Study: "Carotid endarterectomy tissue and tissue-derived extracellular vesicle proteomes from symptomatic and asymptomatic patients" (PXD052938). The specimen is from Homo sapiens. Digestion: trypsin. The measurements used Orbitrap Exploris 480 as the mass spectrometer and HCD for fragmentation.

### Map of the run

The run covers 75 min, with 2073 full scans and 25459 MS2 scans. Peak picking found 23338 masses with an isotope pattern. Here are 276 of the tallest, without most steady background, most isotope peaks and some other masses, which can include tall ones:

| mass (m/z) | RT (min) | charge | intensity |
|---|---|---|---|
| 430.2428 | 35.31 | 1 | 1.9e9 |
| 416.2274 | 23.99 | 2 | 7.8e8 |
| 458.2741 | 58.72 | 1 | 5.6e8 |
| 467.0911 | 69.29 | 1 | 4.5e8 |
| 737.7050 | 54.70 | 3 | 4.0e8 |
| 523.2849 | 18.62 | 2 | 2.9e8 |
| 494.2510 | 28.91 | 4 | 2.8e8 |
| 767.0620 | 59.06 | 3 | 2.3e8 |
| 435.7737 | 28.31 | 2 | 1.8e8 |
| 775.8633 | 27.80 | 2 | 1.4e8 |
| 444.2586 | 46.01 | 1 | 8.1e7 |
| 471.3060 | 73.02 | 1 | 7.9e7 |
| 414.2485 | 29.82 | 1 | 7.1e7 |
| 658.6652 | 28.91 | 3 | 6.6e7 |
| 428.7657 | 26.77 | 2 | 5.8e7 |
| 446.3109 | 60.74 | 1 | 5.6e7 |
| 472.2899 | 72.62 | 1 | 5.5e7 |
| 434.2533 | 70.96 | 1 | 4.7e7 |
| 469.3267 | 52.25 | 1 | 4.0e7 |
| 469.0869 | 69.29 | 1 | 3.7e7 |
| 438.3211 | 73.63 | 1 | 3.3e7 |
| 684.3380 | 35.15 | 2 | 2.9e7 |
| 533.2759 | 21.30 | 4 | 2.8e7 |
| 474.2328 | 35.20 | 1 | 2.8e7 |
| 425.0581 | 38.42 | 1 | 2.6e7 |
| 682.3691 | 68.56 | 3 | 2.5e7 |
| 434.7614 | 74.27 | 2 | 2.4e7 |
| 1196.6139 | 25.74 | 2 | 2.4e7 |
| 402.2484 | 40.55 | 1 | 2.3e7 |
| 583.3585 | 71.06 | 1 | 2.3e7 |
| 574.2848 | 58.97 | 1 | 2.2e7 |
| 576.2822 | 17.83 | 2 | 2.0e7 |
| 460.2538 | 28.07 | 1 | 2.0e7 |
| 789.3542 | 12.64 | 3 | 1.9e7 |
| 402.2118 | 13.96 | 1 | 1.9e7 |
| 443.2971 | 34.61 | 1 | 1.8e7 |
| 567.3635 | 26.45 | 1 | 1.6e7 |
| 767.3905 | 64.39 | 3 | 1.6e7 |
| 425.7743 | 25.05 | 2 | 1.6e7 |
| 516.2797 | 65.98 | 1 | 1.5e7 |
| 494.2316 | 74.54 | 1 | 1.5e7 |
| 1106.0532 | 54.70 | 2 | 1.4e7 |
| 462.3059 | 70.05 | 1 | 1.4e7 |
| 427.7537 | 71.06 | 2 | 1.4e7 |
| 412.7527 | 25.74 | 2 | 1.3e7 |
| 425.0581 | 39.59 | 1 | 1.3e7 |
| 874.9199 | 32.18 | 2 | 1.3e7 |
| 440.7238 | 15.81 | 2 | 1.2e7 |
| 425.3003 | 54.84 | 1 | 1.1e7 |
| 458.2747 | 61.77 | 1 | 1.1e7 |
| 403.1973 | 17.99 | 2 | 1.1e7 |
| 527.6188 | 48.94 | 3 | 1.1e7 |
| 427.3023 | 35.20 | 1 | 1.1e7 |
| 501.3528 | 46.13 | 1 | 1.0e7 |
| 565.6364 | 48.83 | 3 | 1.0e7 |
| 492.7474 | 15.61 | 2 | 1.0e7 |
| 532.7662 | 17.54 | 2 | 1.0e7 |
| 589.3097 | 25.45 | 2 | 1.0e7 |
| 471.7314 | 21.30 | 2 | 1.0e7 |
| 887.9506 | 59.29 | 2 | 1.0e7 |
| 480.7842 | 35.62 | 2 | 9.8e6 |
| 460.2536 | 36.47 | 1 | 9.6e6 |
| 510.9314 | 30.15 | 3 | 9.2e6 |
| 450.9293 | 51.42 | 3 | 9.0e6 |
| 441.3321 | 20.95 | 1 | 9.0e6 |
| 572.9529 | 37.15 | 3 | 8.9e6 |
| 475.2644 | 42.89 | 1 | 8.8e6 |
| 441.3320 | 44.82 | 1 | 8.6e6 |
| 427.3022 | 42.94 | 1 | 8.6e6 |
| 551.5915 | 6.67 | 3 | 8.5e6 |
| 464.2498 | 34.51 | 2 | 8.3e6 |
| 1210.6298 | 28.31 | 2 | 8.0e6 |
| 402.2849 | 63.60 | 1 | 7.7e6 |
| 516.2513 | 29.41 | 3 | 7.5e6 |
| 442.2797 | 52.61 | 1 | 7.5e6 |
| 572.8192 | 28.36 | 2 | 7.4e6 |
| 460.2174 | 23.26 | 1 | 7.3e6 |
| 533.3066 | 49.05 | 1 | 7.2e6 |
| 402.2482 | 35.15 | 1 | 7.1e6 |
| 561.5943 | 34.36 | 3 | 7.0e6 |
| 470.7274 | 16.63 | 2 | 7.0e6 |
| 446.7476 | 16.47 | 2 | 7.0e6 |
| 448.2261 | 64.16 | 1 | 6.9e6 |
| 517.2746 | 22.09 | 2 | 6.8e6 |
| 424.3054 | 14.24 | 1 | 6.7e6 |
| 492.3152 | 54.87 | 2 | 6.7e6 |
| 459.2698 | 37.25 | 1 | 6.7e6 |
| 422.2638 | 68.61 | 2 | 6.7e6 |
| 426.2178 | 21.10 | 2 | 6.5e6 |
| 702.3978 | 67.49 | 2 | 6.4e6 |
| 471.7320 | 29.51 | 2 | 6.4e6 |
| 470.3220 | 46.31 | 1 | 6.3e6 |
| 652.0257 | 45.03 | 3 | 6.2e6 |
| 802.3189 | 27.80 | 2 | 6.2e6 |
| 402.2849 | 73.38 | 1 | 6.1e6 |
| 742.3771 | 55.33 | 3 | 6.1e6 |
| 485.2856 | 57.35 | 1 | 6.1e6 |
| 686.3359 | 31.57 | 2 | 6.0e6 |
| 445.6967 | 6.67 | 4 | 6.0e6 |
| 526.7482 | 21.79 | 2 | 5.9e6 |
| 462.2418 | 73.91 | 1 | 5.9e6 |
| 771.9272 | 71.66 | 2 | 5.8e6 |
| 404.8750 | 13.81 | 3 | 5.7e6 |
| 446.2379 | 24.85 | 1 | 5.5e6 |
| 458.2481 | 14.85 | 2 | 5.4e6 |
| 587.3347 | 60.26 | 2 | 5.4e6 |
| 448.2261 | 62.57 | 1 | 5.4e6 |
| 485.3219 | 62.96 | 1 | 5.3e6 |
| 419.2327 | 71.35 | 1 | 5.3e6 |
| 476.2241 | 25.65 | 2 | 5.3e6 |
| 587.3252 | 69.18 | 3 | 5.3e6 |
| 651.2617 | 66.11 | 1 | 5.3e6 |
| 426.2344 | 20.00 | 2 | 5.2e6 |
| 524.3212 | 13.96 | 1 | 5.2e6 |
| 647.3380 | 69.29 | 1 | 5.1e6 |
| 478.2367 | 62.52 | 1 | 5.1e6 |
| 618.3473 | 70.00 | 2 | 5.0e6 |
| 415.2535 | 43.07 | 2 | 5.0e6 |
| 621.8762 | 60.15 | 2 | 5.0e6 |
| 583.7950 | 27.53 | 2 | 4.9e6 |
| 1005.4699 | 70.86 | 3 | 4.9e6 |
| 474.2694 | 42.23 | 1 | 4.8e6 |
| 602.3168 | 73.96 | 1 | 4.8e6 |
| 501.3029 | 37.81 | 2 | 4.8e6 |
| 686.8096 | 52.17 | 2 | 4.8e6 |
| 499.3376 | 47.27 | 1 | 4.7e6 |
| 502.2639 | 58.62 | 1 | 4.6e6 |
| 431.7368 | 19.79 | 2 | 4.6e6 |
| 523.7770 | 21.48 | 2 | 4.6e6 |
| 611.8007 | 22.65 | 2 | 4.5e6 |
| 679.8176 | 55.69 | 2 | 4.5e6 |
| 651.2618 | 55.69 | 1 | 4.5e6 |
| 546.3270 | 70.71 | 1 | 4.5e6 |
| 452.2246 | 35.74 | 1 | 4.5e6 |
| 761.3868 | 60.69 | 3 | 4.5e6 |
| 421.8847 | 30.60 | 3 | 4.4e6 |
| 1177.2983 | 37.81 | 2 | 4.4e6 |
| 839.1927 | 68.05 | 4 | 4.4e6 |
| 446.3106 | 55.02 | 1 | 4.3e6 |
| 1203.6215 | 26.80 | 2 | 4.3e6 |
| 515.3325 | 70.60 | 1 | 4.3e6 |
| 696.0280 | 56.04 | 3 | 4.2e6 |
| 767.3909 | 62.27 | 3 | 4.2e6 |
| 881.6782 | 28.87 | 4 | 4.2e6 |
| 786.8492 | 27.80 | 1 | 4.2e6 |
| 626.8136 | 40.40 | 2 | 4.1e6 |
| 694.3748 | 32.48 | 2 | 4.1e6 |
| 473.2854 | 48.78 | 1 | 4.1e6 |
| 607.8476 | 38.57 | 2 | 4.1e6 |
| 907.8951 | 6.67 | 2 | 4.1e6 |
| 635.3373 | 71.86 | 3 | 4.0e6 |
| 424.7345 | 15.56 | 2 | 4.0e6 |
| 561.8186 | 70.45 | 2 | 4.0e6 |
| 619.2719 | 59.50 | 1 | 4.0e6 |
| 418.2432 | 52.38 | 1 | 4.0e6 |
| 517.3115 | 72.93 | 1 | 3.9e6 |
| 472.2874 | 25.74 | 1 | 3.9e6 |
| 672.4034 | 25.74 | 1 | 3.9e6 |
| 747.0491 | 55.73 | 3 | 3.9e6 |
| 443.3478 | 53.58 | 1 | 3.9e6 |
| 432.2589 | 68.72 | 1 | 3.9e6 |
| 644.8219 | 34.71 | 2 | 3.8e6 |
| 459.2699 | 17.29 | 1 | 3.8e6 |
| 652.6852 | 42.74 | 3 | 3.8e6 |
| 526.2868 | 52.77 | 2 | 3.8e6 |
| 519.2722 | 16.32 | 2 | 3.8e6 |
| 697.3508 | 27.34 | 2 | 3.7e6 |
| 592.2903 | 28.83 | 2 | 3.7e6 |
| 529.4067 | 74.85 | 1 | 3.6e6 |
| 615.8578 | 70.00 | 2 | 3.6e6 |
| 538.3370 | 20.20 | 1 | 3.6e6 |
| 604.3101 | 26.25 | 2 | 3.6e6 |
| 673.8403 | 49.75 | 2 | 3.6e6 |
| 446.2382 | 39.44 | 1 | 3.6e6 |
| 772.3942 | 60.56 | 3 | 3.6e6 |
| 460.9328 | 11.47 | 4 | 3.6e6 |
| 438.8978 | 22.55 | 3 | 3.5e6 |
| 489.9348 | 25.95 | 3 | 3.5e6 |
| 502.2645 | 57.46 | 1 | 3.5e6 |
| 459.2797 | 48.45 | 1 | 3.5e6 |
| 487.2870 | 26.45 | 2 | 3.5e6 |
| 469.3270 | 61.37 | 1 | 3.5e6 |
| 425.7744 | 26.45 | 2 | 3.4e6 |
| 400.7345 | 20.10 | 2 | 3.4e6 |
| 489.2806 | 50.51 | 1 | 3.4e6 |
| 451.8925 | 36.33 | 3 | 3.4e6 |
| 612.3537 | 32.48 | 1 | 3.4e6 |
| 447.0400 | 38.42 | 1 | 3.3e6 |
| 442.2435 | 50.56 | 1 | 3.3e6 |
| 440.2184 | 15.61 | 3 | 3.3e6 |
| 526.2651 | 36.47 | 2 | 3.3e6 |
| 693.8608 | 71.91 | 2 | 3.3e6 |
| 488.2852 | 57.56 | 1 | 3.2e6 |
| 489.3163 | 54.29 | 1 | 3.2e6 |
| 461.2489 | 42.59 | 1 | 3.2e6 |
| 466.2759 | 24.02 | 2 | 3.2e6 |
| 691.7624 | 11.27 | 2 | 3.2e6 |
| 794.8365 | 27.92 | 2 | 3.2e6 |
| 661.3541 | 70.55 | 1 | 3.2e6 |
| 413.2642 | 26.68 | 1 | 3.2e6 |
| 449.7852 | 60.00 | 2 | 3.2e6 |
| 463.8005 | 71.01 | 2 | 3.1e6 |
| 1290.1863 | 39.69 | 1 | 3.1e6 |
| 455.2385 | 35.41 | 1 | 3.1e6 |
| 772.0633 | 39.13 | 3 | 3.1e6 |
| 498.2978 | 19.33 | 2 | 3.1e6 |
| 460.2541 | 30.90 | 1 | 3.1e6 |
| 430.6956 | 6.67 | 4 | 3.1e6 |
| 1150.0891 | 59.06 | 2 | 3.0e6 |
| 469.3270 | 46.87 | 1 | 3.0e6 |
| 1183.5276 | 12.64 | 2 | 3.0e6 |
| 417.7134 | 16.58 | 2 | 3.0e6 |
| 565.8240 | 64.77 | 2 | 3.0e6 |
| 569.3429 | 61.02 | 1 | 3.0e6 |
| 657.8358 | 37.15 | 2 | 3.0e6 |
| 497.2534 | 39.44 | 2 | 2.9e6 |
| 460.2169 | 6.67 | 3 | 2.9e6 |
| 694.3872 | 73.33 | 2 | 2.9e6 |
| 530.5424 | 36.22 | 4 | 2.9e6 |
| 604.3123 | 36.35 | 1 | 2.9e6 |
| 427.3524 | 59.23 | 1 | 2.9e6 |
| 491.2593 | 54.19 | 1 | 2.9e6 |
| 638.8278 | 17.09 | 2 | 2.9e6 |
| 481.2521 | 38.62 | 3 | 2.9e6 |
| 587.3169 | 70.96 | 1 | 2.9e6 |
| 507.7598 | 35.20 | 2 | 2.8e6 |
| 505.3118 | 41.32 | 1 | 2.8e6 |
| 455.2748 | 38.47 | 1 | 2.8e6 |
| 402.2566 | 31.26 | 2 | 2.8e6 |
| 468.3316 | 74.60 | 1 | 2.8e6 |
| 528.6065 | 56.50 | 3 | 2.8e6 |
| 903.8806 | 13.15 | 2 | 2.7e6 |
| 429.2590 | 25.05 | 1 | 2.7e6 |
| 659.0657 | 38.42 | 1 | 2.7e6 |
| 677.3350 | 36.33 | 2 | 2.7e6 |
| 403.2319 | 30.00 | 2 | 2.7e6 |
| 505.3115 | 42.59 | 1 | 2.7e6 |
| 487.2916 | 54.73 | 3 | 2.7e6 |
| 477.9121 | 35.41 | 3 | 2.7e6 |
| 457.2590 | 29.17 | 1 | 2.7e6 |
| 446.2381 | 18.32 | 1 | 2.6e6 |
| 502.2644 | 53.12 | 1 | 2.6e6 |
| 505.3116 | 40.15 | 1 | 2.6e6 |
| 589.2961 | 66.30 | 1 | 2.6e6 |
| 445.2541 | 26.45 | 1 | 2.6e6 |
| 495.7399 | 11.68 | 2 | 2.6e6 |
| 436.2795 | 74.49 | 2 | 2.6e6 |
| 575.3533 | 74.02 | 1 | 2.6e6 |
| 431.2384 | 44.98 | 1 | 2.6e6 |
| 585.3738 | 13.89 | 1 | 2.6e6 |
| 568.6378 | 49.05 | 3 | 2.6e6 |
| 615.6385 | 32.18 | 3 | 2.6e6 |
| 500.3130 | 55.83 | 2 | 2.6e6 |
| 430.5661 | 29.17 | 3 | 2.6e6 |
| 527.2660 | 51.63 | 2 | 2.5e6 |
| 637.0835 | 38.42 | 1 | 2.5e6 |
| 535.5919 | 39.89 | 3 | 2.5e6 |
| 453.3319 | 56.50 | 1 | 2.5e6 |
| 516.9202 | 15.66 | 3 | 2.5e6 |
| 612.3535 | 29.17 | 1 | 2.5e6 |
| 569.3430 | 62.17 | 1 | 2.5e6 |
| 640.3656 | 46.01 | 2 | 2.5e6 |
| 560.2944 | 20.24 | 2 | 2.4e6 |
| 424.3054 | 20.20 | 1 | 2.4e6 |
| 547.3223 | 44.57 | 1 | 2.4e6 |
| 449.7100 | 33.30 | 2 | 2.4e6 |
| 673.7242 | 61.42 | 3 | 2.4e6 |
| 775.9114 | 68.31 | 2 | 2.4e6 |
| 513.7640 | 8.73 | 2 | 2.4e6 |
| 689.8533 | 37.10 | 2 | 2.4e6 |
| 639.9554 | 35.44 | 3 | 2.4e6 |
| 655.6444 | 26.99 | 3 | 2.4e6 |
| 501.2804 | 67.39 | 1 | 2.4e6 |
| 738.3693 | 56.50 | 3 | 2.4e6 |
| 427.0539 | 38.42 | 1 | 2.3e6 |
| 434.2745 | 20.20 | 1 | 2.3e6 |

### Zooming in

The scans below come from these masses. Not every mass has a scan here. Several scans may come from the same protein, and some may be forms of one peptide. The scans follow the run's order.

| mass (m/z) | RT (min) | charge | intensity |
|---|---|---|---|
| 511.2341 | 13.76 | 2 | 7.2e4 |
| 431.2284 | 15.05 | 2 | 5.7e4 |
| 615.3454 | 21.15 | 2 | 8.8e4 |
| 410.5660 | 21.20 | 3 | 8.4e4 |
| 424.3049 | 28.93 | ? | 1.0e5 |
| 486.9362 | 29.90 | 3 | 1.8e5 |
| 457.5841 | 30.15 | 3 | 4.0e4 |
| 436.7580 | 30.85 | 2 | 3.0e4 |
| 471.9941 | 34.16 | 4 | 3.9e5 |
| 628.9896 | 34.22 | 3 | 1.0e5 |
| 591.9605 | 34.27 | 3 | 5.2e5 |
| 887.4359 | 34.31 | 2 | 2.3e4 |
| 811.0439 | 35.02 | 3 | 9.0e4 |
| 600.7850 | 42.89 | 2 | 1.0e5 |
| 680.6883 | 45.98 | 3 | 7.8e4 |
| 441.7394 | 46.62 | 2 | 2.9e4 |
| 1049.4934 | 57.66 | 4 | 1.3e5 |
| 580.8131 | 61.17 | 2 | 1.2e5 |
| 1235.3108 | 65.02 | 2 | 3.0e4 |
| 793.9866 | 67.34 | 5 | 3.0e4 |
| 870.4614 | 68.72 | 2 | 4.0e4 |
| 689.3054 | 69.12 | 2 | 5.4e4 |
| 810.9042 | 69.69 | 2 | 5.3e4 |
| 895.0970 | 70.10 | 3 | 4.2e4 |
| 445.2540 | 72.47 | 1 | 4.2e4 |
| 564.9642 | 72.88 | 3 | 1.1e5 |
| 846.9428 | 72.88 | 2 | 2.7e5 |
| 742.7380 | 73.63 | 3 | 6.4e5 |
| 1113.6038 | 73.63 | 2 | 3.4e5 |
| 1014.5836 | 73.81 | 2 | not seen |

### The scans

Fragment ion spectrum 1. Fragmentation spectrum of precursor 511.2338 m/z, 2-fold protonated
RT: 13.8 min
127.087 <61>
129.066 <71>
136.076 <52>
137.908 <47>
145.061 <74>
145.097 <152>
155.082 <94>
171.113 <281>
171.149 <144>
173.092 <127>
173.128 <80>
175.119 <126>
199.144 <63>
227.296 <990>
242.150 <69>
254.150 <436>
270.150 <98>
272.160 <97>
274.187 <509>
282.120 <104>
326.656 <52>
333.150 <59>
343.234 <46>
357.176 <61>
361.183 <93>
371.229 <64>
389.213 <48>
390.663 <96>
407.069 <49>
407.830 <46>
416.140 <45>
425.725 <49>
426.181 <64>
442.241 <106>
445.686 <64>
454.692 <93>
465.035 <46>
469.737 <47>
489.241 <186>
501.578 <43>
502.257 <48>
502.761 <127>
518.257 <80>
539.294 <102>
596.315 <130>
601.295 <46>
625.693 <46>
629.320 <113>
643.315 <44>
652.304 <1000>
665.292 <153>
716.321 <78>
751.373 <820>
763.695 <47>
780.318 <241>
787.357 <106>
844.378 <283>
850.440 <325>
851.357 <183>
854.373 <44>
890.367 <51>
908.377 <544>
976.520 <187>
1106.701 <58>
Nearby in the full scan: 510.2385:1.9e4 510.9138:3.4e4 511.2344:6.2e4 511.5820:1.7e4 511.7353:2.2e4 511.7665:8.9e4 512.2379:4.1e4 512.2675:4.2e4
Hits:
#1 QVETEEMR [probable]
From: Serine/threonine-protein kinase WNK3 (WNK3, Q9BYP7)
What each peak is: 175.119 y1, 665.292 y5, 333.150 y5++, 357.176 b3
Likely interfering peptide: ATVVYQGER [z=2] - 173.092 b2, 272.160 b3, 361.183 y3, 371.229 b4, 489.241 y4, 652.304 y5, 751.373 y6, 850.440 y7

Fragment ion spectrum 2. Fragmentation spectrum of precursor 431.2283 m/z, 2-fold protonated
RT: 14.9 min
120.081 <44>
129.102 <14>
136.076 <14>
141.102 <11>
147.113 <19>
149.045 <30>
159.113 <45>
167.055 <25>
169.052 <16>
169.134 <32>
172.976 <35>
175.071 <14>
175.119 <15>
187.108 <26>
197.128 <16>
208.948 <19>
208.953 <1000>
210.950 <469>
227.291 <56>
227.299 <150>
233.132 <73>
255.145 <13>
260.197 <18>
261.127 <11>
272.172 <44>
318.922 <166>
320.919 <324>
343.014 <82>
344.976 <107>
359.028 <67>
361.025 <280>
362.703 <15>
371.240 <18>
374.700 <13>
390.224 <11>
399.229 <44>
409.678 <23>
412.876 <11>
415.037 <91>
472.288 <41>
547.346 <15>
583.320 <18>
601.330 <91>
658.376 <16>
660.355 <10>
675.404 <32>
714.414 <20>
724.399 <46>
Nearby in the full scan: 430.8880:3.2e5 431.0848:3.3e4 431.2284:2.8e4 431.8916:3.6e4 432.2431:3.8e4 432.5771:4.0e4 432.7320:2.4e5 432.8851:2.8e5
Hits:
#1 M[Oxidation]LETVPR [probable]
From: HLA class II histocompatibility antigen, DRB1 beta chain (HLA-DRB1, P01911) (or a close relative)
What each peak is: 175.119 y1, 272.172 y2, 371.240 y3, 472.288 y4, 601.330 y5, 714.414 y6, 261.127 b2, 255.145 y2-NH3, 583.320 y5-H2O, 197.128 b2-CH4SO, 233.132 a2, 399.229 precursor-CH4SO++

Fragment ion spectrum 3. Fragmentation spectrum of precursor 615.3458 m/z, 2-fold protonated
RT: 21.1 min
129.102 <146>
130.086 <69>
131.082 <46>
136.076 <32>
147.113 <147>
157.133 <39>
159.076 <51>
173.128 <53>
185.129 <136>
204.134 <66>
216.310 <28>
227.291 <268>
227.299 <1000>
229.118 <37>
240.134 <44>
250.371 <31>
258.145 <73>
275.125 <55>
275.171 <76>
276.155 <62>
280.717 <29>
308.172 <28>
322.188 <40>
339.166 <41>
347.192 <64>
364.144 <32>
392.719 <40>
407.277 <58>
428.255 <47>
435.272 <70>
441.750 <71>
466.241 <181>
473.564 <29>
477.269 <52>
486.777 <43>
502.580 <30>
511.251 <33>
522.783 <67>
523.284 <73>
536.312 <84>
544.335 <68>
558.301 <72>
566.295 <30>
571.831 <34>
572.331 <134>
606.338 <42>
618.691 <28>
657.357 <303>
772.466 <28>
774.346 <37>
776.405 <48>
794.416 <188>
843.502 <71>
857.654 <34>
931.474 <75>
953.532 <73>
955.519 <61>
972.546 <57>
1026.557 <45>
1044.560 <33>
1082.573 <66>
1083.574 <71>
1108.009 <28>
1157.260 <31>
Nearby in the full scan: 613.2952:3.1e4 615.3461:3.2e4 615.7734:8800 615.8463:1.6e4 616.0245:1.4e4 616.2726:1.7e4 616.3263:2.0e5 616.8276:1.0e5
Hits:
#1 SAVEAERLVAGK [secure]
From: Dolichyl-diphosphooligosaccharide--protein glycosyltransferase subunit 1 (RPN1, P04843)
What each peak is: 147.113 y1, 204.134 y2, 275.171 y3, 772.466 y7, 843.502 y8, 972.546 y9, 486.777 y9++, 536.312 y10++, 571.831 y11++, 159.076 b2, 258.145 b3, 955.519 b9, 1026.557 b10, 1083.574 b11, 129.102 y1-H2O, 130.086 y1-NH3, 240.134 b3-H2O, 131.082 a2, 606.338 precursor-H2O++

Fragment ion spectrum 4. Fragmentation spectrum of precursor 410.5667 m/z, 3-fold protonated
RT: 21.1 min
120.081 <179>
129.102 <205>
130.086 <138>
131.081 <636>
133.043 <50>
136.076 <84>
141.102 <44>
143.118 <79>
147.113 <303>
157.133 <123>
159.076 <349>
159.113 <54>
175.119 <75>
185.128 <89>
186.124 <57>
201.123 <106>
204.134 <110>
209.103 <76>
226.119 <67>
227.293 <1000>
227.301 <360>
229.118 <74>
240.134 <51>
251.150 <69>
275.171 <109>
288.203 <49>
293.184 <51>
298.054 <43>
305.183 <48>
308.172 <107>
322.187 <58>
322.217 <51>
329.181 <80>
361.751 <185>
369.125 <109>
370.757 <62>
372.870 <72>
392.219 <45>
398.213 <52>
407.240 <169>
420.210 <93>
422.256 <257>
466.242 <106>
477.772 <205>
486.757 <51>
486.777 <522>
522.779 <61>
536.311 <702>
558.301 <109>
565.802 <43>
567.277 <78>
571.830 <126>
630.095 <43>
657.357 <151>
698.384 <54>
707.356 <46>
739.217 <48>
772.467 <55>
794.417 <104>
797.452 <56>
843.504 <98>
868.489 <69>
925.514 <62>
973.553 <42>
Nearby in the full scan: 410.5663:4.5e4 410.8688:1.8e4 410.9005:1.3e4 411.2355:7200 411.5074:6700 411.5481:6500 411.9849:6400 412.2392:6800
The same neutral mass as scan 3, in a different charge state and at about the same time. The peaks in common include scan 3's y1, y2, y3, y7, y8, y9++, y10++ and y11++.
Hits:
#1 SAVEAERLVAGK [secure]
From: Dolichyl-diphosphooligosaccharide--protein glycosyltransferase subunit 1 (RPN1, P04843)
What each peak is: 147.113 y1, 204.134 y2, 275.171 y3, 322.217 y6++, 772.467 y7, 843.504 y8, 422.256 y8++, 486.777 y9++, 536.311 y10++, 571.830 y11++, 159.076 b2, 129.102 y1-H2O, 130.086 y1-NH3, 186.124 y2-H2O, 477.772 y9-H2O++, 240.134 b3-H2O, 131.081 a2, 201.123 int. VE-CO, 229.118 int. VE

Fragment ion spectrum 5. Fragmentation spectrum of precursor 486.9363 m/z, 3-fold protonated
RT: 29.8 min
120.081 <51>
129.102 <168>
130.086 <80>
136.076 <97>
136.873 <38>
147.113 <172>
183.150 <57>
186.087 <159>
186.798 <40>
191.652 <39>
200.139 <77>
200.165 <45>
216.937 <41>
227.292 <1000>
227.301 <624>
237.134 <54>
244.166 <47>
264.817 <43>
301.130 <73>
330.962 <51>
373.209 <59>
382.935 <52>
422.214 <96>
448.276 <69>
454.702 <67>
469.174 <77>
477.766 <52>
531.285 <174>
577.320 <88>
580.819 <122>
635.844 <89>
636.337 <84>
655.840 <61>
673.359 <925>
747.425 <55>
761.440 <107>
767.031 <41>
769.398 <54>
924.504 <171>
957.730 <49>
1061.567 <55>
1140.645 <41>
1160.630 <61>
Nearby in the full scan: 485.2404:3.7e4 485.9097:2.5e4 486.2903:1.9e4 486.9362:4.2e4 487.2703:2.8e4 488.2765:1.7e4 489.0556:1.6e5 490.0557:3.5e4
Hits:
#1 IGQVHYALETTVK [secure]
From: Leucyl-cystinyl aminopeptidase (LNPEP, Q9UIQ6)
What each peak is: 147.113 y1, 448.276 y4, 577.320 y5, 761.440 y7, 924.504 y8, 1061.567 y9, 531.285 y9++, 1160.630 y10, 580.819 y10++, 673.359 y12++, 769.398 b7, 129.102 y1-H2O, 130.086 y1-NH3, 635.844 y11-H2O++, 636.337 y11-NH3++, 186.087 int. GQ, 237.134 int. VH, 301.130 int. HY, 422.214 int. GQVH, 136.076 Imm-Y

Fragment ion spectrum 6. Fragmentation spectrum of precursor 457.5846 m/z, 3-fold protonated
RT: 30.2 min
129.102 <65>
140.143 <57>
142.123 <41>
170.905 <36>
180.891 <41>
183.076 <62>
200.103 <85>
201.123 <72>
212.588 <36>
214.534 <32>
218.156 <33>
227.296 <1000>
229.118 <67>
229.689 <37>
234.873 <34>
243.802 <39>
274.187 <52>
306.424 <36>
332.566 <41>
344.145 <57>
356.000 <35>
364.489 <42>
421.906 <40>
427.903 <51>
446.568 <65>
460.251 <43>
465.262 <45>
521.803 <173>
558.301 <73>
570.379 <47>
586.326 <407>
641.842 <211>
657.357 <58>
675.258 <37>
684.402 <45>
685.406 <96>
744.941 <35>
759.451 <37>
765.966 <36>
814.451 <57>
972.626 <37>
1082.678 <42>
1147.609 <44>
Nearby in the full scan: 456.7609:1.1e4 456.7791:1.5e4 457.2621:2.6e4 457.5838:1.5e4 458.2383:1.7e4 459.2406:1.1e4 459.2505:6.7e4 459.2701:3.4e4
Hits:
#1 AQELARLEGEVR [probable]
From: Laminin subunit beta-1 (LAMB1, P07942)
What each peak is: 274.187 y2, 460.251 y4, 465.262 y8++, 521.803 y9++, 586.326 y10++, 200.103 b2, 641.842 y11-NH3++, 183.076 b2-NH3

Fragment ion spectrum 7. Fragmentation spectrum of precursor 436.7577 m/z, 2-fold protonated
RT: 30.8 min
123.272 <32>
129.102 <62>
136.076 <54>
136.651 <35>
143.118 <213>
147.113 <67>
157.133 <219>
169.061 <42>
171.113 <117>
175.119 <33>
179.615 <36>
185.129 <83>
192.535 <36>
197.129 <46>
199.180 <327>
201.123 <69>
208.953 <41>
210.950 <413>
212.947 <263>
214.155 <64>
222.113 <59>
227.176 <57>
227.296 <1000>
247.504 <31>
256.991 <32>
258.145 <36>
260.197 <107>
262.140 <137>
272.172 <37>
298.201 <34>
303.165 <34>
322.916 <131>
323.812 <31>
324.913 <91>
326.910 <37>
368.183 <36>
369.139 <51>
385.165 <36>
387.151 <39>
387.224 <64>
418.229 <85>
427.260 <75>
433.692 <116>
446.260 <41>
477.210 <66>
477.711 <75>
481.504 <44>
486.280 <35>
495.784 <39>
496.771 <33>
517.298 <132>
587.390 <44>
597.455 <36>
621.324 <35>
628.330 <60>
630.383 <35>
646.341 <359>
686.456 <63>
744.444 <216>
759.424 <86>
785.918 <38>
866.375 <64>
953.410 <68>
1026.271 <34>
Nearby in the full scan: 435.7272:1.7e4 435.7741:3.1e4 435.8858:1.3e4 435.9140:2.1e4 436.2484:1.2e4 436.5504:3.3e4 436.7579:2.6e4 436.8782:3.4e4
Hits:
#1 LLEAADLK [secure]
From: Periostin (POSTN, Q15063)
What each peak is: 147.113 y1, 260.197 y2, 446.260 y4, 517.298 y5, 646.341 y6, 759.424 y7, 227.176 b2, 129.102 y1-H2O, 628.330 y6-H2O, 199.180 a2, 387.151 int. EAAD

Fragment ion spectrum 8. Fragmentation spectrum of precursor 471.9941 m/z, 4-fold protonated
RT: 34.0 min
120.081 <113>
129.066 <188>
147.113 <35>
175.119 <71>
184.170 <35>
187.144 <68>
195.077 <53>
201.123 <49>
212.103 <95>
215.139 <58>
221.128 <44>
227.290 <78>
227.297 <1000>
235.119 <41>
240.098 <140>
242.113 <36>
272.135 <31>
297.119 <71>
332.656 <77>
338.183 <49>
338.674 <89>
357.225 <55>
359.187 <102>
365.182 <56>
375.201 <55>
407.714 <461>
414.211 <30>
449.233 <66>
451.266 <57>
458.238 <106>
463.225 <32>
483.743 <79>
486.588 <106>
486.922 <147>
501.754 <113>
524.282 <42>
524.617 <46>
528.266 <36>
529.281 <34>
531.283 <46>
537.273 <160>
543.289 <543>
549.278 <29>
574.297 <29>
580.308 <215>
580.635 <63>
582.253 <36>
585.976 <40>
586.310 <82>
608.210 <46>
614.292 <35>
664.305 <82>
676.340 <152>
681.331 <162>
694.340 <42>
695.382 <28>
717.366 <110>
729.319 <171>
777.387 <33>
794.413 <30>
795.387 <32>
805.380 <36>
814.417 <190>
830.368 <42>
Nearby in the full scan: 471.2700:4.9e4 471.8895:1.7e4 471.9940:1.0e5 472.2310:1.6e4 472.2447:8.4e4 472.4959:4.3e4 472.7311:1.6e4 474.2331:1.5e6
Hits:
#1 EQGLRDIASTPHELYR [secure]
From: Collagen alpha-2(VI) chain (COL6A2, P12110)
What each peak is: 175.119 y1, 338.183 y2, 451.266 y3, 580.308 y4, 717.366 y5, 359.187 y5++, 814.417 y6, 407.714 y6++, 458.238 y7++, 501.754 y8++, 537.273 y9++, 486.588 y12+++, 524.282 y13+++, 543.289 y14+++, 585.976 y15+++, 449.233 y7-H2O++, 528.266 y9-H2O++, 240.098 b2-H2O, 297.119 b3-H2O, 681.331 b6-H2O, 794.413 b7-H2O, 235.119 int. PH, 272.135 int. RD, 486.922 y12+++ isotope, 524.617 y13+++ isotope, 586.310 y15+++ isotope

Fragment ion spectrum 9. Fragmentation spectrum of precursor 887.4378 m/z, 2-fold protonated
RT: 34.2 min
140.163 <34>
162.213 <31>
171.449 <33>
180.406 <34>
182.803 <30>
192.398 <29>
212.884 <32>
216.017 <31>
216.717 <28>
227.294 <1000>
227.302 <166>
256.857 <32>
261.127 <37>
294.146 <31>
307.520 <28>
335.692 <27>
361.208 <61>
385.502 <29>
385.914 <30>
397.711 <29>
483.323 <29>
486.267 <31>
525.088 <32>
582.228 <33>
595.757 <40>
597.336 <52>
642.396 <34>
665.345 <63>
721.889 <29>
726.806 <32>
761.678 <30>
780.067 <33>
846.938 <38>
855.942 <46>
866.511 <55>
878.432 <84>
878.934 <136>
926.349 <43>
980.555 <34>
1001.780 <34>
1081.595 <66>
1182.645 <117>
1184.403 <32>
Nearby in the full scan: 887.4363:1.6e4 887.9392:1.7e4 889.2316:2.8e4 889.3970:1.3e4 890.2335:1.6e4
Hits:
#1 ESDIM[Oxidation]TTNGVIHVVDK [secure]
From: Periostin (POSTN, Q15063)
What each peak is: 361.208 y3, 597.336 y5, 866.511 y8, 980.555 y9, 1081.595 y10, 1182.645 y11, 665.345 y12++, 721.889 y13++, 878.432 precursor-H2O++, 878.934 precursor-NH3++

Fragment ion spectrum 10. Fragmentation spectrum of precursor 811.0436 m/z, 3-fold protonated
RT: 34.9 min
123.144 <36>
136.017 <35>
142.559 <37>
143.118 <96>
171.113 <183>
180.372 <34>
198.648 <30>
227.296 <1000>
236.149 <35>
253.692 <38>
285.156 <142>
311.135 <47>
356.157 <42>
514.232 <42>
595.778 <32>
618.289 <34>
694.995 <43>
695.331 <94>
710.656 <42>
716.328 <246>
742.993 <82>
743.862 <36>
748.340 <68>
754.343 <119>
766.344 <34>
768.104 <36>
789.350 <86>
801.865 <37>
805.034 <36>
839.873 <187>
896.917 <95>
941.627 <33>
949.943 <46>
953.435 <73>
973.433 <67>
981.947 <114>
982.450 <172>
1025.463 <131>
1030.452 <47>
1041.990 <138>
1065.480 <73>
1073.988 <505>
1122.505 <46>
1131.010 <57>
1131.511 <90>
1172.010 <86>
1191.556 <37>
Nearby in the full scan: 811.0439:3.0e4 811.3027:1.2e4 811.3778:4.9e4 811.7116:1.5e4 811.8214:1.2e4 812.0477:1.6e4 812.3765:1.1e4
Hits:
#1 VANPSGNLTETYVQDRGDGM[Oxidation]YK [probable]
From: Filamin-A (FLNA, P21333)
What each peak is: 514.232 y4, 789.350 y13++, 839.873 y14++, 953.435 y16++, 981.947 y17++, 1025.463 y18++, 1073.988 y19++, 716.328 y19+++, 1131.010 y20++, 754.343 y20+++, 171.113 b2, 285.156 b3, 949.943 y17-CH4SO++, 973.433 y17-NH3++, 1041.990 y19-CH4SO++, 1065.480 y19-NH3++, 1122.505 y20-NH3++, 143.118 a2, 805.034 precursor-H2O+++, 356.157 int. NPSG, 982.450 y17++ isotope, 1131.511 y20++ isotope

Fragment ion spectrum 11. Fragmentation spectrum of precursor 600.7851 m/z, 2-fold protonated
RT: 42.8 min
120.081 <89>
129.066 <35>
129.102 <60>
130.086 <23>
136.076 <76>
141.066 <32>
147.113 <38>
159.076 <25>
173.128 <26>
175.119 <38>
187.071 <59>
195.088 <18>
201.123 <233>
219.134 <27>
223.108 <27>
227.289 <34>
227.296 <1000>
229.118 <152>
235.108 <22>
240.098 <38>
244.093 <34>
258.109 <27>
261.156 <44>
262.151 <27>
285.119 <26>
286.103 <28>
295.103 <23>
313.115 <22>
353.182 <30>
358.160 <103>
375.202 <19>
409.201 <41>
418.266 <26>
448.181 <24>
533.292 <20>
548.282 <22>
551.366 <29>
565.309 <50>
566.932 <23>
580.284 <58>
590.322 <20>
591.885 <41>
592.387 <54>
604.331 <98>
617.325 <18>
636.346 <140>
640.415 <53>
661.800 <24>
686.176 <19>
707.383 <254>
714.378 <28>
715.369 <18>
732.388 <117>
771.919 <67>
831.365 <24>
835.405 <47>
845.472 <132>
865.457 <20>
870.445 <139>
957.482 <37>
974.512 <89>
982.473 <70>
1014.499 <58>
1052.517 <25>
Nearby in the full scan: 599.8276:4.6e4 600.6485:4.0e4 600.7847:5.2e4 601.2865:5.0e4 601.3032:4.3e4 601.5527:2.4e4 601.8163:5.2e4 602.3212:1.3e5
Hits:
#1 ADGSYAAW[Trp->Kynurenin]LSR [probable]
From: Complement C4-A (C4A, P0C0L4) (or a close relative)
What each peak is: 175.119 y1, 262.151 y2, 565.309 y4, 636.346 y5, 707.383 y6, 870.445 y7, 957.482 y8, 1014.499 y9, 187.071 b2, 244.093 b3, 548.282 y4-NH3, 313.115 b4-H2O, 159.076 a2, 375.202 int. AW[Trp->Kynurenin]L, 136.076 Imm-Y

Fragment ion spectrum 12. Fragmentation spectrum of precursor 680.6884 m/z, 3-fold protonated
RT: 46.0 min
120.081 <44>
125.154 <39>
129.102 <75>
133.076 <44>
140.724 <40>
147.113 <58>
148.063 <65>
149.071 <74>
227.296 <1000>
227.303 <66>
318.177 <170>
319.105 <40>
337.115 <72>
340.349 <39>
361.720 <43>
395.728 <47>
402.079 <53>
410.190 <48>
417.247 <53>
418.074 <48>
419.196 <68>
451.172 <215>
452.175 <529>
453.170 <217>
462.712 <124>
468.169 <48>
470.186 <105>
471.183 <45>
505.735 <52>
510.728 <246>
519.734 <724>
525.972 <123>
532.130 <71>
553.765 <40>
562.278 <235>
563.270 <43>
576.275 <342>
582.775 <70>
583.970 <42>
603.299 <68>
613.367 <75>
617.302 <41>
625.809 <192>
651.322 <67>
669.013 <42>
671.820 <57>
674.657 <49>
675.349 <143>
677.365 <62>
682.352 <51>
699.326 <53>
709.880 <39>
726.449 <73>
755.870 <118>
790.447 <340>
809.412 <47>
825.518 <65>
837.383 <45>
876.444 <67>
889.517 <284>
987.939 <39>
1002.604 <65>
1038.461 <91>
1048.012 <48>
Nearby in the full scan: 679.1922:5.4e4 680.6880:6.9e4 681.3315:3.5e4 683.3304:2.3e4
Hits:
#1 ELRDHADSNIVIM[Oxidation]LVGNK [secure]
From: Ras-related protein Rab-11B (RAB11B, Q15907) (or a close relative)
What each peak is: 147.113 y1, 318.177 y3, 417.247 y4, 677.365 y6, 790.447 y7, 395.728 y7++, 889.517 y8, 1002.604 y9, 651.322 b5, 837.383 b7, 419.196 b7++, 462.712 b8++, 1038.461 b9, 519.734 b9++, 576.275 b10++, 625.809 b11++, 682.352 b12++, 755.870 b13++, 129.102 y1-H2O, 613.367 y6-CH4SO, 726.449 y7-CH4SO, 825.518 y8-CH4SO, 410.190 b7-H2O++, 510.728 b9-H2O++, 617.302 b11-NH3++

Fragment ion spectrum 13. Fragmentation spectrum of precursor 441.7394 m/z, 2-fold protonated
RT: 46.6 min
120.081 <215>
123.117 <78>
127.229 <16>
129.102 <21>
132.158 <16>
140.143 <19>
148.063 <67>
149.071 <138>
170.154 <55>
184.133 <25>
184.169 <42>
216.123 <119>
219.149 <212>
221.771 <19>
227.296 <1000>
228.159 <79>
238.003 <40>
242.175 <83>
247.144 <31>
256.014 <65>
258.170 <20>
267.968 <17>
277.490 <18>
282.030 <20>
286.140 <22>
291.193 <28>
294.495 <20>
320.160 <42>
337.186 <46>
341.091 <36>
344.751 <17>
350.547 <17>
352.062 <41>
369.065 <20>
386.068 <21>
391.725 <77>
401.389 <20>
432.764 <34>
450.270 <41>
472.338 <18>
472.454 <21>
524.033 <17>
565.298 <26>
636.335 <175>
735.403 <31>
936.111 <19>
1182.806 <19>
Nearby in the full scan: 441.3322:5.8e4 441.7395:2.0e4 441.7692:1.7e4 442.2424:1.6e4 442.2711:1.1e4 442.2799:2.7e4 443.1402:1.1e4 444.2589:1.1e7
Hits:
#1 FVADLW[Trp->Kynurenin]K [probable]
From: Myosin-11 (MYH11, P35749)
What each peak is: 337.186 y2, 450.270 y3, 565.298 y4, 636.335 y5, 735.403 y6, 247.144 b2, 129.102 y1-H2O, 320.160 y2-NH3, 219.149 a2, 286.140 int. VAD, 120.081 Imm-F

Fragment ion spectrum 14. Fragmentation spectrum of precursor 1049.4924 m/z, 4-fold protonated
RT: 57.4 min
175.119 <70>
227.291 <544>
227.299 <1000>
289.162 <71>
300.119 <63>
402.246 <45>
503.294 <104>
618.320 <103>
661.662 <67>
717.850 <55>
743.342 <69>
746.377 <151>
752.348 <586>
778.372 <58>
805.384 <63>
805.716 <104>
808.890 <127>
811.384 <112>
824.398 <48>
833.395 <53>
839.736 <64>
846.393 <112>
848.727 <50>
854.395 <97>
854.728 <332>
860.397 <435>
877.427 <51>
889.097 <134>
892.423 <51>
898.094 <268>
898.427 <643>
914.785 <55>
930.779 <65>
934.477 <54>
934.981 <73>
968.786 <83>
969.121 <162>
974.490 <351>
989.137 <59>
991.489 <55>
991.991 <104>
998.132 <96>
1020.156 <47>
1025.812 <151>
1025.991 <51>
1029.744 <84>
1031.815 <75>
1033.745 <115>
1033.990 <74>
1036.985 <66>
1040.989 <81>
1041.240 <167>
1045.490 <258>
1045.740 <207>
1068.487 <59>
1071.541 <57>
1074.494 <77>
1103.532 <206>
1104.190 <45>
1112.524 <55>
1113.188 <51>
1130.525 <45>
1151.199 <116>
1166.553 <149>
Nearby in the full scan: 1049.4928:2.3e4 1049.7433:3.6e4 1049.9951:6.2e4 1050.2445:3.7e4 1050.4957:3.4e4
Hits:
#1 EQGLRDIASTPHELYRN[Deamidated]DYATM[Oxidation]LPDSTEIDQDTINR [uncertain]
From: Collagen alpha-2(VI) chain (COL6A2, P12110), if the peptide is right
What each peak is: 175.119 y1, 289.162 y2, 402.246 y3, 503.294 y4, 618.320 y5, 746.377 y6, 974.490 y8, 1103.532 y9, 752.348 y13++, 808.890 y14++, 1071.541 b10, 717.850 b13++, 991.489 b17++, 1130.525 b19++, 811.384 b21+++, 860.397 b22+++, 898.094 b23+++, 968.786 b25+++, 1074.494 b28+++, 743.342 y13-H2O++, 300.119 int. PDS, 898.427 b23+++ isotope, 969.121 b25+++ isotope, 991.991 b17++ isotope

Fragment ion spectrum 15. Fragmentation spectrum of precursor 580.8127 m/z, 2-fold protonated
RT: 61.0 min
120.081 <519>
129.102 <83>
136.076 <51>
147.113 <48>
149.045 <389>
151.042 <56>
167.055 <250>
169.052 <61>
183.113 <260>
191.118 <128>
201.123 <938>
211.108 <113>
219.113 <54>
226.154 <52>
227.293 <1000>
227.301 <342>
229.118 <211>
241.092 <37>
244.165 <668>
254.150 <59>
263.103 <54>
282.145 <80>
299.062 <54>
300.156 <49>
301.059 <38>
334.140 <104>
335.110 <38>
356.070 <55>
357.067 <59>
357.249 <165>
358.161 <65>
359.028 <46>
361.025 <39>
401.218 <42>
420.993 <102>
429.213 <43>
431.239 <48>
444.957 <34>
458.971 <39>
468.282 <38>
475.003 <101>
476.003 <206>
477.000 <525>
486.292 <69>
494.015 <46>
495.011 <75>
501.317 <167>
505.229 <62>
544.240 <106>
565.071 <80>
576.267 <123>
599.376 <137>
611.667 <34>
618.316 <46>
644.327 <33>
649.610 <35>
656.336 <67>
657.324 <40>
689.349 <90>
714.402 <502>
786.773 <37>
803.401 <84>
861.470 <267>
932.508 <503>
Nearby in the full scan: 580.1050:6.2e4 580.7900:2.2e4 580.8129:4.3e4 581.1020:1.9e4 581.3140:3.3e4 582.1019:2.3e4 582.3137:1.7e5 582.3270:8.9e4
Hits:
#1 EVAFDLEIPK [secure]
From: Inter-alpha-trypsin inhibitor heavy chain H1 (ITIH1, P19827)
What each peak is: 147.113 y1, 244.165 y2, 357.249 y3, 486.292 y4, 599.376 y5, 714.402 y6, 861.470 y7, 431.239 y7++, 932.508 y8, 229.118 b2, 300.156 b3, 129.102 y1-H2O, 226.154 y2-H2O, 468.282 y4-H2O, 211.108 b2-H2O, 282.145 b3-H2O, 429.213 b4-H2O, 544.240 b5-H2O, 657.324 b6-H2O, 201.123 a2, 191.118 int. AF-CO, 219.113 int. AF, 263.103 int. FD, 334.140 int. AFD, 358.161 int. DLE, 505.229 int. FDLE, 120.081 Imm-F

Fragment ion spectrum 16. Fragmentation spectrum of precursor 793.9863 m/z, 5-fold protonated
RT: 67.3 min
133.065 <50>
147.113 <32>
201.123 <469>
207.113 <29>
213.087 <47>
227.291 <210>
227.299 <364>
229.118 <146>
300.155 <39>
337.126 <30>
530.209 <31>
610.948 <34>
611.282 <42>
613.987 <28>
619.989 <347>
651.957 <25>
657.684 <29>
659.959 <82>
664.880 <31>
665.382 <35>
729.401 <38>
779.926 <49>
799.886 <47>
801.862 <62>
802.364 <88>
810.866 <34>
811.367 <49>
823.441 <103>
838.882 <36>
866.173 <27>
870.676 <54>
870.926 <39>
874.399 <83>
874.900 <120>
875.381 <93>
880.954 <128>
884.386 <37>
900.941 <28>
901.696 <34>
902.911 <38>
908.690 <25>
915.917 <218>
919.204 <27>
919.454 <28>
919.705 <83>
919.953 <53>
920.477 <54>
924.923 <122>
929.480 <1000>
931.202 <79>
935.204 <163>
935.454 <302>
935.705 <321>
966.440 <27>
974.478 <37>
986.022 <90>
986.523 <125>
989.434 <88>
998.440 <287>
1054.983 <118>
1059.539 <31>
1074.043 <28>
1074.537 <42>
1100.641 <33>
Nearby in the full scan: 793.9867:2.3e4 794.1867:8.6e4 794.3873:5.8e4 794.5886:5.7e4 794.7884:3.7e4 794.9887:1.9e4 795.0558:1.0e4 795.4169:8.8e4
Hits:
#1 DIASTPHELYRN[Deamidated]DYATM[Oxidation]LPDSTEIDQDTINRIIK [favoured]
From: Collagen alpha-2(VI) chain (COL6A2, P12110), if the peptide is right
What each peak is: 147.113 y1, 1100.641 y9, 664.880 y11++, 729.401 y12++, 779.926 y13++, 823.441 y14++, 880.954 y15++, 929.480 y16++, 619.989 y16+++, 986.022 y17++, 657.684 y17+++, 1059.539 y18++, 229.118 b2, 300.155 b3, 838.882 b14++, 874.399 b15++, 924.923 b16++, 998.440 b17++, 1054.983 b18++, 920.477 y16-H2O++, 915.917 b16-H2O++, 989.434 b17-H2O++, 201.123 a2, 213.087 int. PD, 530.209 int. PDSTE, 665.382 y11++ isotope, 874.900 b15++ isotope, 986.523 y17++ isotope

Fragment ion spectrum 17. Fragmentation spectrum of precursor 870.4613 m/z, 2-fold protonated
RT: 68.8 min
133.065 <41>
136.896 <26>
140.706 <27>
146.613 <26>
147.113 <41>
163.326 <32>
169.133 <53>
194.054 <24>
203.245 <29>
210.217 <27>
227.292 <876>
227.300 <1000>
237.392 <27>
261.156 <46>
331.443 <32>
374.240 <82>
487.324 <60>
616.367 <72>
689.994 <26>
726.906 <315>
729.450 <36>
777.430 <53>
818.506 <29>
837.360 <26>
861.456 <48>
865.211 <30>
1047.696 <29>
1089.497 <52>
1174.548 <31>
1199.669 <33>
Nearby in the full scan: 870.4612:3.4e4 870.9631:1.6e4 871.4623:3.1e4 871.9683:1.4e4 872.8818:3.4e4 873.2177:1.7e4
Hits:
#1 ADTPVGNDQLLEILNK [secure]
From: Periostin (POSTN, Q15063)
What each peak is: 147.113 y1, 261.156 y2, 374.240 y3, 487.324 y4, 616.367 y5, 729.450 y6, 1199.669 y10, 726.906 y13++, 777.430 y14++, 861.456 precursor-H2O++

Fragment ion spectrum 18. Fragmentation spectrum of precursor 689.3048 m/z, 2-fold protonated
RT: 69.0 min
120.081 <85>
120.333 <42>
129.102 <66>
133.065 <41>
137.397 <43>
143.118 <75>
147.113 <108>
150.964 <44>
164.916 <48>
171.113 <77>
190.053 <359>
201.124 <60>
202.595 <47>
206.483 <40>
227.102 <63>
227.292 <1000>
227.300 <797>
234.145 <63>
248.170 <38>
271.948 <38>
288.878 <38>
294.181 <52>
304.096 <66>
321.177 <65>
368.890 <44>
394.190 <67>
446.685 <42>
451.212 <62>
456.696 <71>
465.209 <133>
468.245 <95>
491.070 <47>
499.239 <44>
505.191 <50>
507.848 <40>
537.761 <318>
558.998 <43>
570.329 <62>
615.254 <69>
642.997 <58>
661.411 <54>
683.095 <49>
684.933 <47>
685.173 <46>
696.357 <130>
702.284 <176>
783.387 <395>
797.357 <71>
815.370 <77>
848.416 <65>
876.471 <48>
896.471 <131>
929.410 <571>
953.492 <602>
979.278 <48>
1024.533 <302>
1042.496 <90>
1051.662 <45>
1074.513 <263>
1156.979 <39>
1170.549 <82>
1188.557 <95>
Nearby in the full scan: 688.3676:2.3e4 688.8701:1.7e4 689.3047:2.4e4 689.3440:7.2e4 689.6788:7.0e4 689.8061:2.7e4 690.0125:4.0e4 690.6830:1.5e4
Hits:
#1 [Acetyl]-M[Oxidation]NPEYDYLFK [secure]
From: Ras-related protein Rab-1A (RAB1A, P62820) (or a close relative)
What each peak is: 147.113 y1, 294.181 y2, 570.329 y4, 848.416 y6, 1074.513 y8, 537.761 y8++, 1188.557 y9, 190.053 b1, 304.096 b2, 129.102 y1-H2O, 1170.549 y9-H2O, 120.081 Imm-F
Likely interfering peptide: FDHTNSLNIAGLSLDFSSK [z=3] - 234.145 y2, 321.177 y3, 468.245 y4, 615.254 b5, 696.357 y6, 702.284 b6, 783.387 y7, 815.370 b7, 896.471 y8, 929.410 b8, 953.492 y9, 1024.533 y10, 1042.496 b9

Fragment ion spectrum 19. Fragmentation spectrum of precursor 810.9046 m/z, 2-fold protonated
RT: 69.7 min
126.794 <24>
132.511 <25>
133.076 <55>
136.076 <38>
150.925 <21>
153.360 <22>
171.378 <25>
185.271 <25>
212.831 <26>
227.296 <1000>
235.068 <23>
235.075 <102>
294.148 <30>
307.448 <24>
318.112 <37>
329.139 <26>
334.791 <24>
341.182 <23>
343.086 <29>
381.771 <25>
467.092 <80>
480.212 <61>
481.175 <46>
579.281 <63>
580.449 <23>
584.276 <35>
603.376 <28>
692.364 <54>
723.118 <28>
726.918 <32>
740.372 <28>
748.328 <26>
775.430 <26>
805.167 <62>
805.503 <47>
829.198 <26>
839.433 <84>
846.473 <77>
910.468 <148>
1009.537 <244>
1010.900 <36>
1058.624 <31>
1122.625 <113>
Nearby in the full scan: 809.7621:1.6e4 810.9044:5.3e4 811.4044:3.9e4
Hits:
#1 M[Oxidation]STYLVAFIVGEM[Oxidation]K [secure]
From: Leucyl-cystinyl aminopeptidase (LNPEP, Q9UIQ6)
What each peak is: 294.148 y2, 480.212 y4, 579.281 y5, 692.364 y6, 839.433 y7, 910.468 y8, 1009.537 y9, 1122.625 y10, 235.075 b2, 775.430 y7-CH4SO, 846.473 y8-CH4SO, 1058.624 y10-CH4SO, 318.112 b3-H2O, 481.175 b4-H2O, 136.076 Imm-Y

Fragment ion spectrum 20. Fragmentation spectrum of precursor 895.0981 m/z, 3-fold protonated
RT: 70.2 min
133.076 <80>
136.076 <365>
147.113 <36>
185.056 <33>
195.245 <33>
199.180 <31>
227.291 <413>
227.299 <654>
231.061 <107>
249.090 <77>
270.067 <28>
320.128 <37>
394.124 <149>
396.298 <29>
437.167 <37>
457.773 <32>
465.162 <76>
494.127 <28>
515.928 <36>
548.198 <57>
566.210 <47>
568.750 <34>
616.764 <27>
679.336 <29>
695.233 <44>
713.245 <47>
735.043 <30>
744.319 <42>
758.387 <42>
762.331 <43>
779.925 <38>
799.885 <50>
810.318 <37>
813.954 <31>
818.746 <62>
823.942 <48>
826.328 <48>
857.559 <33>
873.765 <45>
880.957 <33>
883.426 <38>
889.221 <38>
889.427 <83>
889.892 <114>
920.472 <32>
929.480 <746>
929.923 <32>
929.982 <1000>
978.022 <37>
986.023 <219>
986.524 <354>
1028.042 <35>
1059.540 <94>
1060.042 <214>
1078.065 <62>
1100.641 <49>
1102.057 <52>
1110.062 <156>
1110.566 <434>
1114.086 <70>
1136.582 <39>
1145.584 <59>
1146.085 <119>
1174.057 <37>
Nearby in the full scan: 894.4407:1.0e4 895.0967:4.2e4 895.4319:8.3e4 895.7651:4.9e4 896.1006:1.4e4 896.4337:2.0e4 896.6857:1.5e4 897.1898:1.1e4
Hits:
#1 N[Deamidated]DYATM[Oxidation]LPDSTEIDQDTINRIIK [secure]
From: Collagen alpha-2(VI) chain (COL6A2, P12110)
What each peak is: 147.113 y1, 857.559 y7, 1100.641 y9, 779.925 y13++, 880.957 y15++, 929.480 y16++, 986.023 y17++, 1059.540 y18++, 1110.062 y19++, 1145.584 y20++, 231.061 b2, 394.124 b3, 465.162 b4, 566.210 b5, 713.245 b6, 826.328 b7, 920.472 y16-H2O++, 1078.065 y19-CH4SO++, 1136.582 y20-H2O++, 548.198 b5-H2O, 695.233 b6-H2O, 762.331 b7-CH4SO, 437.167 a4, 873.765 precursor-CH4SO+++, 889.427 precursor-NH3+++, 320.128 int. ATM[Oxidation], 136.076 Imm-Y, 929.982 y16++ isotope, 986.524 y17++ isotope, 1060.042 y18++ isotope, 1146.085 y20++ isotope

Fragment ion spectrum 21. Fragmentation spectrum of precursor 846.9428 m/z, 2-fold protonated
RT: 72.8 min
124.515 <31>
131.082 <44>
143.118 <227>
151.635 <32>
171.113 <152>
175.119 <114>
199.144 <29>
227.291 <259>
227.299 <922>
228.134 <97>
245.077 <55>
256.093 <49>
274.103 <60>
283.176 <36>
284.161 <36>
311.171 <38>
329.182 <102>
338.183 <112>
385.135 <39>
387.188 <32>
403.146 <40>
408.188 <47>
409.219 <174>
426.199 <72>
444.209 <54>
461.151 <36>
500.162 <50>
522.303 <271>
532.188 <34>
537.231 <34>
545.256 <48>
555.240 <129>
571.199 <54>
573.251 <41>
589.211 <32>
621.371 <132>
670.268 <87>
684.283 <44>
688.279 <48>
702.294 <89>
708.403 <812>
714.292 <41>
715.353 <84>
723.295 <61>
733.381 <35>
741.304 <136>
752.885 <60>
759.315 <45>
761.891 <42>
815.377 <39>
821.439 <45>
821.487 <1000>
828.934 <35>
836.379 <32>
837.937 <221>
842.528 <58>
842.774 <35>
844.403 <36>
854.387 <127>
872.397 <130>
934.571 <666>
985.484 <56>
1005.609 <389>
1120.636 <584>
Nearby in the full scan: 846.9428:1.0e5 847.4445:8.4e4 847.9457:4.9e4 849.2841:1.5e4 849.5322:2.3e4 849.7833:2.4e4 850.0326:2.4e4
Hits:
#1 GLGTDEDAIISVLAYR [secure]
From: Annexin A4 (ANXA4, P09525)
What each peak is: 175.119 y1, 338.183 y2, 409.219 y3, 522.303 y4, 621.371 y5, 708.403 y6, 821.487 y7, 934.571 y8, 1005.609 y9, 1120.636 y10, 733.381 y13++, 761.891 y14++, 171.113 b2, 228.134 b3, 329.182 b4, 444.209 b5, 573.251 b6, 688.279 b7, 759.315 b8, 872.397 b9, 985.484 b10, 752.885 y14-H2O++, 311.171 b4-H2O, 426.199 b5-H2O, 555.240 b6-H2O, 670.268 b7-H2O, 741.304 b8-H2O, 854.387 b9-H2O, 143.118 a2, 545.256 a6, 844.403 a9, 837.937 precursor-H2O++, 245.077 int. DE, 256.093 int. GTD-H2O, 274.103 int. GTD, 387.188 int. LGTD, 403.146 int. GTDE, 461.151 int. TDED

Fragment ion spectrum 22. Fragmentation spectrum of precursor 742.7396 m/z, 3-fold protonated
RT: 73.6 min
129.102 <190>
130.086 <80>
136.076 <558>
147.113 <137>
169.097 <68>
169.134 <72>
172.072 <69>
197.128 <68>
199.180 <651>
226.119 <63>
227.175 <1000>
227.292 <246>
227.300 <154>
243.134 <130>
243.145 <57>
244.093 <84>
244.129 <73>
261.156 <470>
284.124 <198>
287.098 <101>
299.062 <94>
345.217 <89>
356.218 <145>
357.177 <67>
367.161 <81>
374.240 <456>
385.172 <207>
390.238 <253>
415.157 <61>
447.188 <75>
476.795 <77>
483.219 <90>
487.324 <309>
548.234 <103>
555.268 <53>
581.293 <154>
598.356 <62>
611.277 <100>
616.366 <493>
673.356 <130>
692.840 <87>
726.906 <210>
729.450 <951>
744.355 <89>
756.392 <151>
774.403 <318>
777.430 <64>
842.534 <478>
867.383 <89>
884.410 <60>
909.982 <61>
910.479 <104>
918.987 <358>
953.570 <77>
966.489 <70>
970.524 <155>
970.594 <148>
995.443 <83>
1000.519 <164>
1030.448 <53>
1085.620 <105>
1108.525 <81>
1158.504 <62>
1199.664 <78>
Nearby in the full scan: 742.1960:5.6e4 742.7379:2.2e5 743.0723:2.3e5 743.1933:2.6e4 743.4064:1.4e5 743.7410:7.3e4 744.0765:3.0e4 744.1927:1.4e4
Compared with scan 17, this peptide measures about 486.29 Da heavier. The peaks in common include scan 17's y2, y3, y4, y5, y6, y10, y13++ and y14++.
Hits:
#1 LLYPADTPVGNDQLLEILNK [secure]
From: Periostin (POSTN, Q15063)
What each peak is: 147.113 y1, 261.156 y2, 374.240 y3, 487.324 y4, 616.366 y5, 729.450 y6, 842.534 y7, 970.594 y8, 1085.620 y9, 1199.664 y10, 726.906 y13++, 777.430 y14++, 918.987 y17++, 1000.519 y18++, 227.175 b2, 390.238 b3, 673.356 b6, 774.403 b7, 970.524 b9, 129.102 y1-H2O, 130.086 y1-NH3, 243.145 y2-H2O, 244.129 y2-NH3, 598.356 y5-H2O, 953.570 y8-NH3, 476.795 y8-H2O++, 909.982 y17-H2O++, 910.479 y17-NH3++, 756.392 b7-H2O, 199.180 a2, 169.097 int. PA, 169.134 int. PV-CO, 172.072 int. GN, 197.128 int. PV, 243.134 int. LE, 244.093 int. DQ, 284.124 int. PAD, 287.098 int. GND, 356.218 int. LLE, 357.177 int. DQL, 385.172 int. PADT, 415.157 int. GNDQ, 447.188 int. YPAD, 483.219 int. PVGND, 581.293 int. PADTPV, 611.277 int. PVGNDQ, 136.076 Imm-Y

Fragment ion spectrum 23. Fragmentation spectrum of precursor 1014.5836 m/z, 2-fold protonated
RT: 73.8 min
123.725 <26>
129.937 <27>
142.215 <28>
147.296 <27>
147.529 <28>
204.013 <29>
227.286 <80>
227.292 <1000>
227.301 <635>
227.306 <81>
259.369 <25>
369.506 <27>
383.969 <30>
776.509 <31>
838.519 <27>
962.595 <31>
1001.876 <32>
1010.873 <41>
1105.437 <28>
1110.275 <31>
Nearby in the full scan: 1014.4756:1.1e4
Hits: no confident match

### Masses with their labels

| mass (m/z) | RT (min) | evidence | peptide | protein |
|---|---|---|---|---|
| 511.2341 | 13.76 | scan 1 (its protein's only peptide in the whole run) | QVETEEMR | WNK3 (rests on one peptide) |
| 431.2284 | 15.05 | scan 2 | M[Oxidation]LETVPR | HLA-DRB1 (or a close relative) |
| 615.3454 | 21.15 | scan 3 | SAVEAERLVAGK | RPN1 |
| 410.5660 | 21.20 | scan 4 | SAVEAERLVAGK | RPN1 |
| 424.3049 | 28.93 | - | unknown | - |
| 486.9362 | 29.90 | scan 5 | IGQVHYALETTVK | LNPEP |
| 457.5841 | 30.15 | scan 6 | AQELARLEGEVR | LAMB1 |
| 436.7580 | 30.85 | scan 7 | LLEAADLK | POSTN |
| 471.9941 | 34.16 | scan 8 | EQGLRDIASTPHELYR | COL6A2 |
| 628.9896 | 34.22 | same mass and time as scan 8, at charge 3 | EQGLRDIASTPHELYR | COL6A2 |
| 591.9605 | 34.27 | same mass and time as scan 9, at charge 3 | ESDIM[Oxidation]TTNGVIHVVDK | POSTN |
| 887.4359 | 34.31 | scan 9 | ESDIM[Oxidation]TTNGVIHVVDK | POSTN |
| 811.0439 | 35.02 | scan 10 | VANPSGNLTETYVQDRGDGM[Oxidation]YK | FLNA |
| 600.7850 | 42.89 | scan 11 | ADGSYAAW[Trp->Kynurenin]LSR | C4A (or a close relative) |
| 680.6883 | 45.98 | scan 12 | ELRDHADSNIVIM[Oxidation]LVGNK | RAB11B (or a close relative) |
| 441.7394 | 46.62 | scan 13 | FVADLW[Trp->Kynurenin]K | MYH11 |
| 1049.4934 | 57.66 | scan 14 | EQGLRDIASTPHELYRN[Deamidated]DYATM[Oxidation]LPDSTEIDQDTINR (only a guess) | COL6A2, if the peptide is right |
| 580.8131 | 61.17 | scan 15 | EVAFDLEIPK | ITIH1 |
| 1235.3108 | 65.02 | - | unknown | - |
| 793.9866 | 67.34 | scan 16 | DIASTPHELYRN[Deamidated]DYATM[Oxidation]LPDSTEIDQDTINRIIK (uncertain) | COL6A2, if the peptide is right |
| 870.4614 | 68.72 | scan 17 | ADTPVGNDQLLEILNK | POSTN |
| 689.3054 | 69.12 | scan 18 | [Acetyl]-M[Oxidation]NPEYDYLFK | RAB1A (or a close relative) |
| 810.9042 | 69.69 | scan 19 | M[Oxidation]STYLVAFIVGEM[Oxidation]K | LNPEP |
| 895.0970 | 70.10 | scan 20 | N[Deamidated]DYATM[Oxidation]LPDSTEIDQDTINRIIK | COL6A2 |
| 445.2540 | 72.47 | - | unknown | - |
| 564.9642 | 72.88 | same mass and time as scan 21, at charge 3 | GLGTDEDAIISVLAYR | ANXA4 |
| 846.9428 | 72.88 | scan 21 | GLGTDEDAIISVLAYR | ANXA4 |
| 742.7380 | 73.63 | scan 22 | LLYPADTPVGNDQLLEILNK | POSTN |
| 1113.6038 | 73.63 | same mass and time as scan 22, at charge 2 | LLYPADTPVGNDQLLEILNK | POSTN |
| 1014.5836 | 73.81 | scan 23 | unknown | - |

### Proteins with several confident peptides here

- Scans 5 and 19: 2 peptides of Leucyl-cystinyl aminopeptidase (LNPEP, Q9UIQ6). These scans cover residues 354-367 and 387-399 of its 1025 residues.
- Scans 7, 9, 17 and 22: 4 peptides of Periostin (POSTN, Q15063). These scans cover residues 515-522 and 611-646 of its 836 residues.
- Scans 8 and 20: 2 peptides of Collagen alpha-2(VI) chain (COL6A2, P12110). These scans cover residues 198-236 of its 1019 residues. Scans 14 and 16 may belong here too.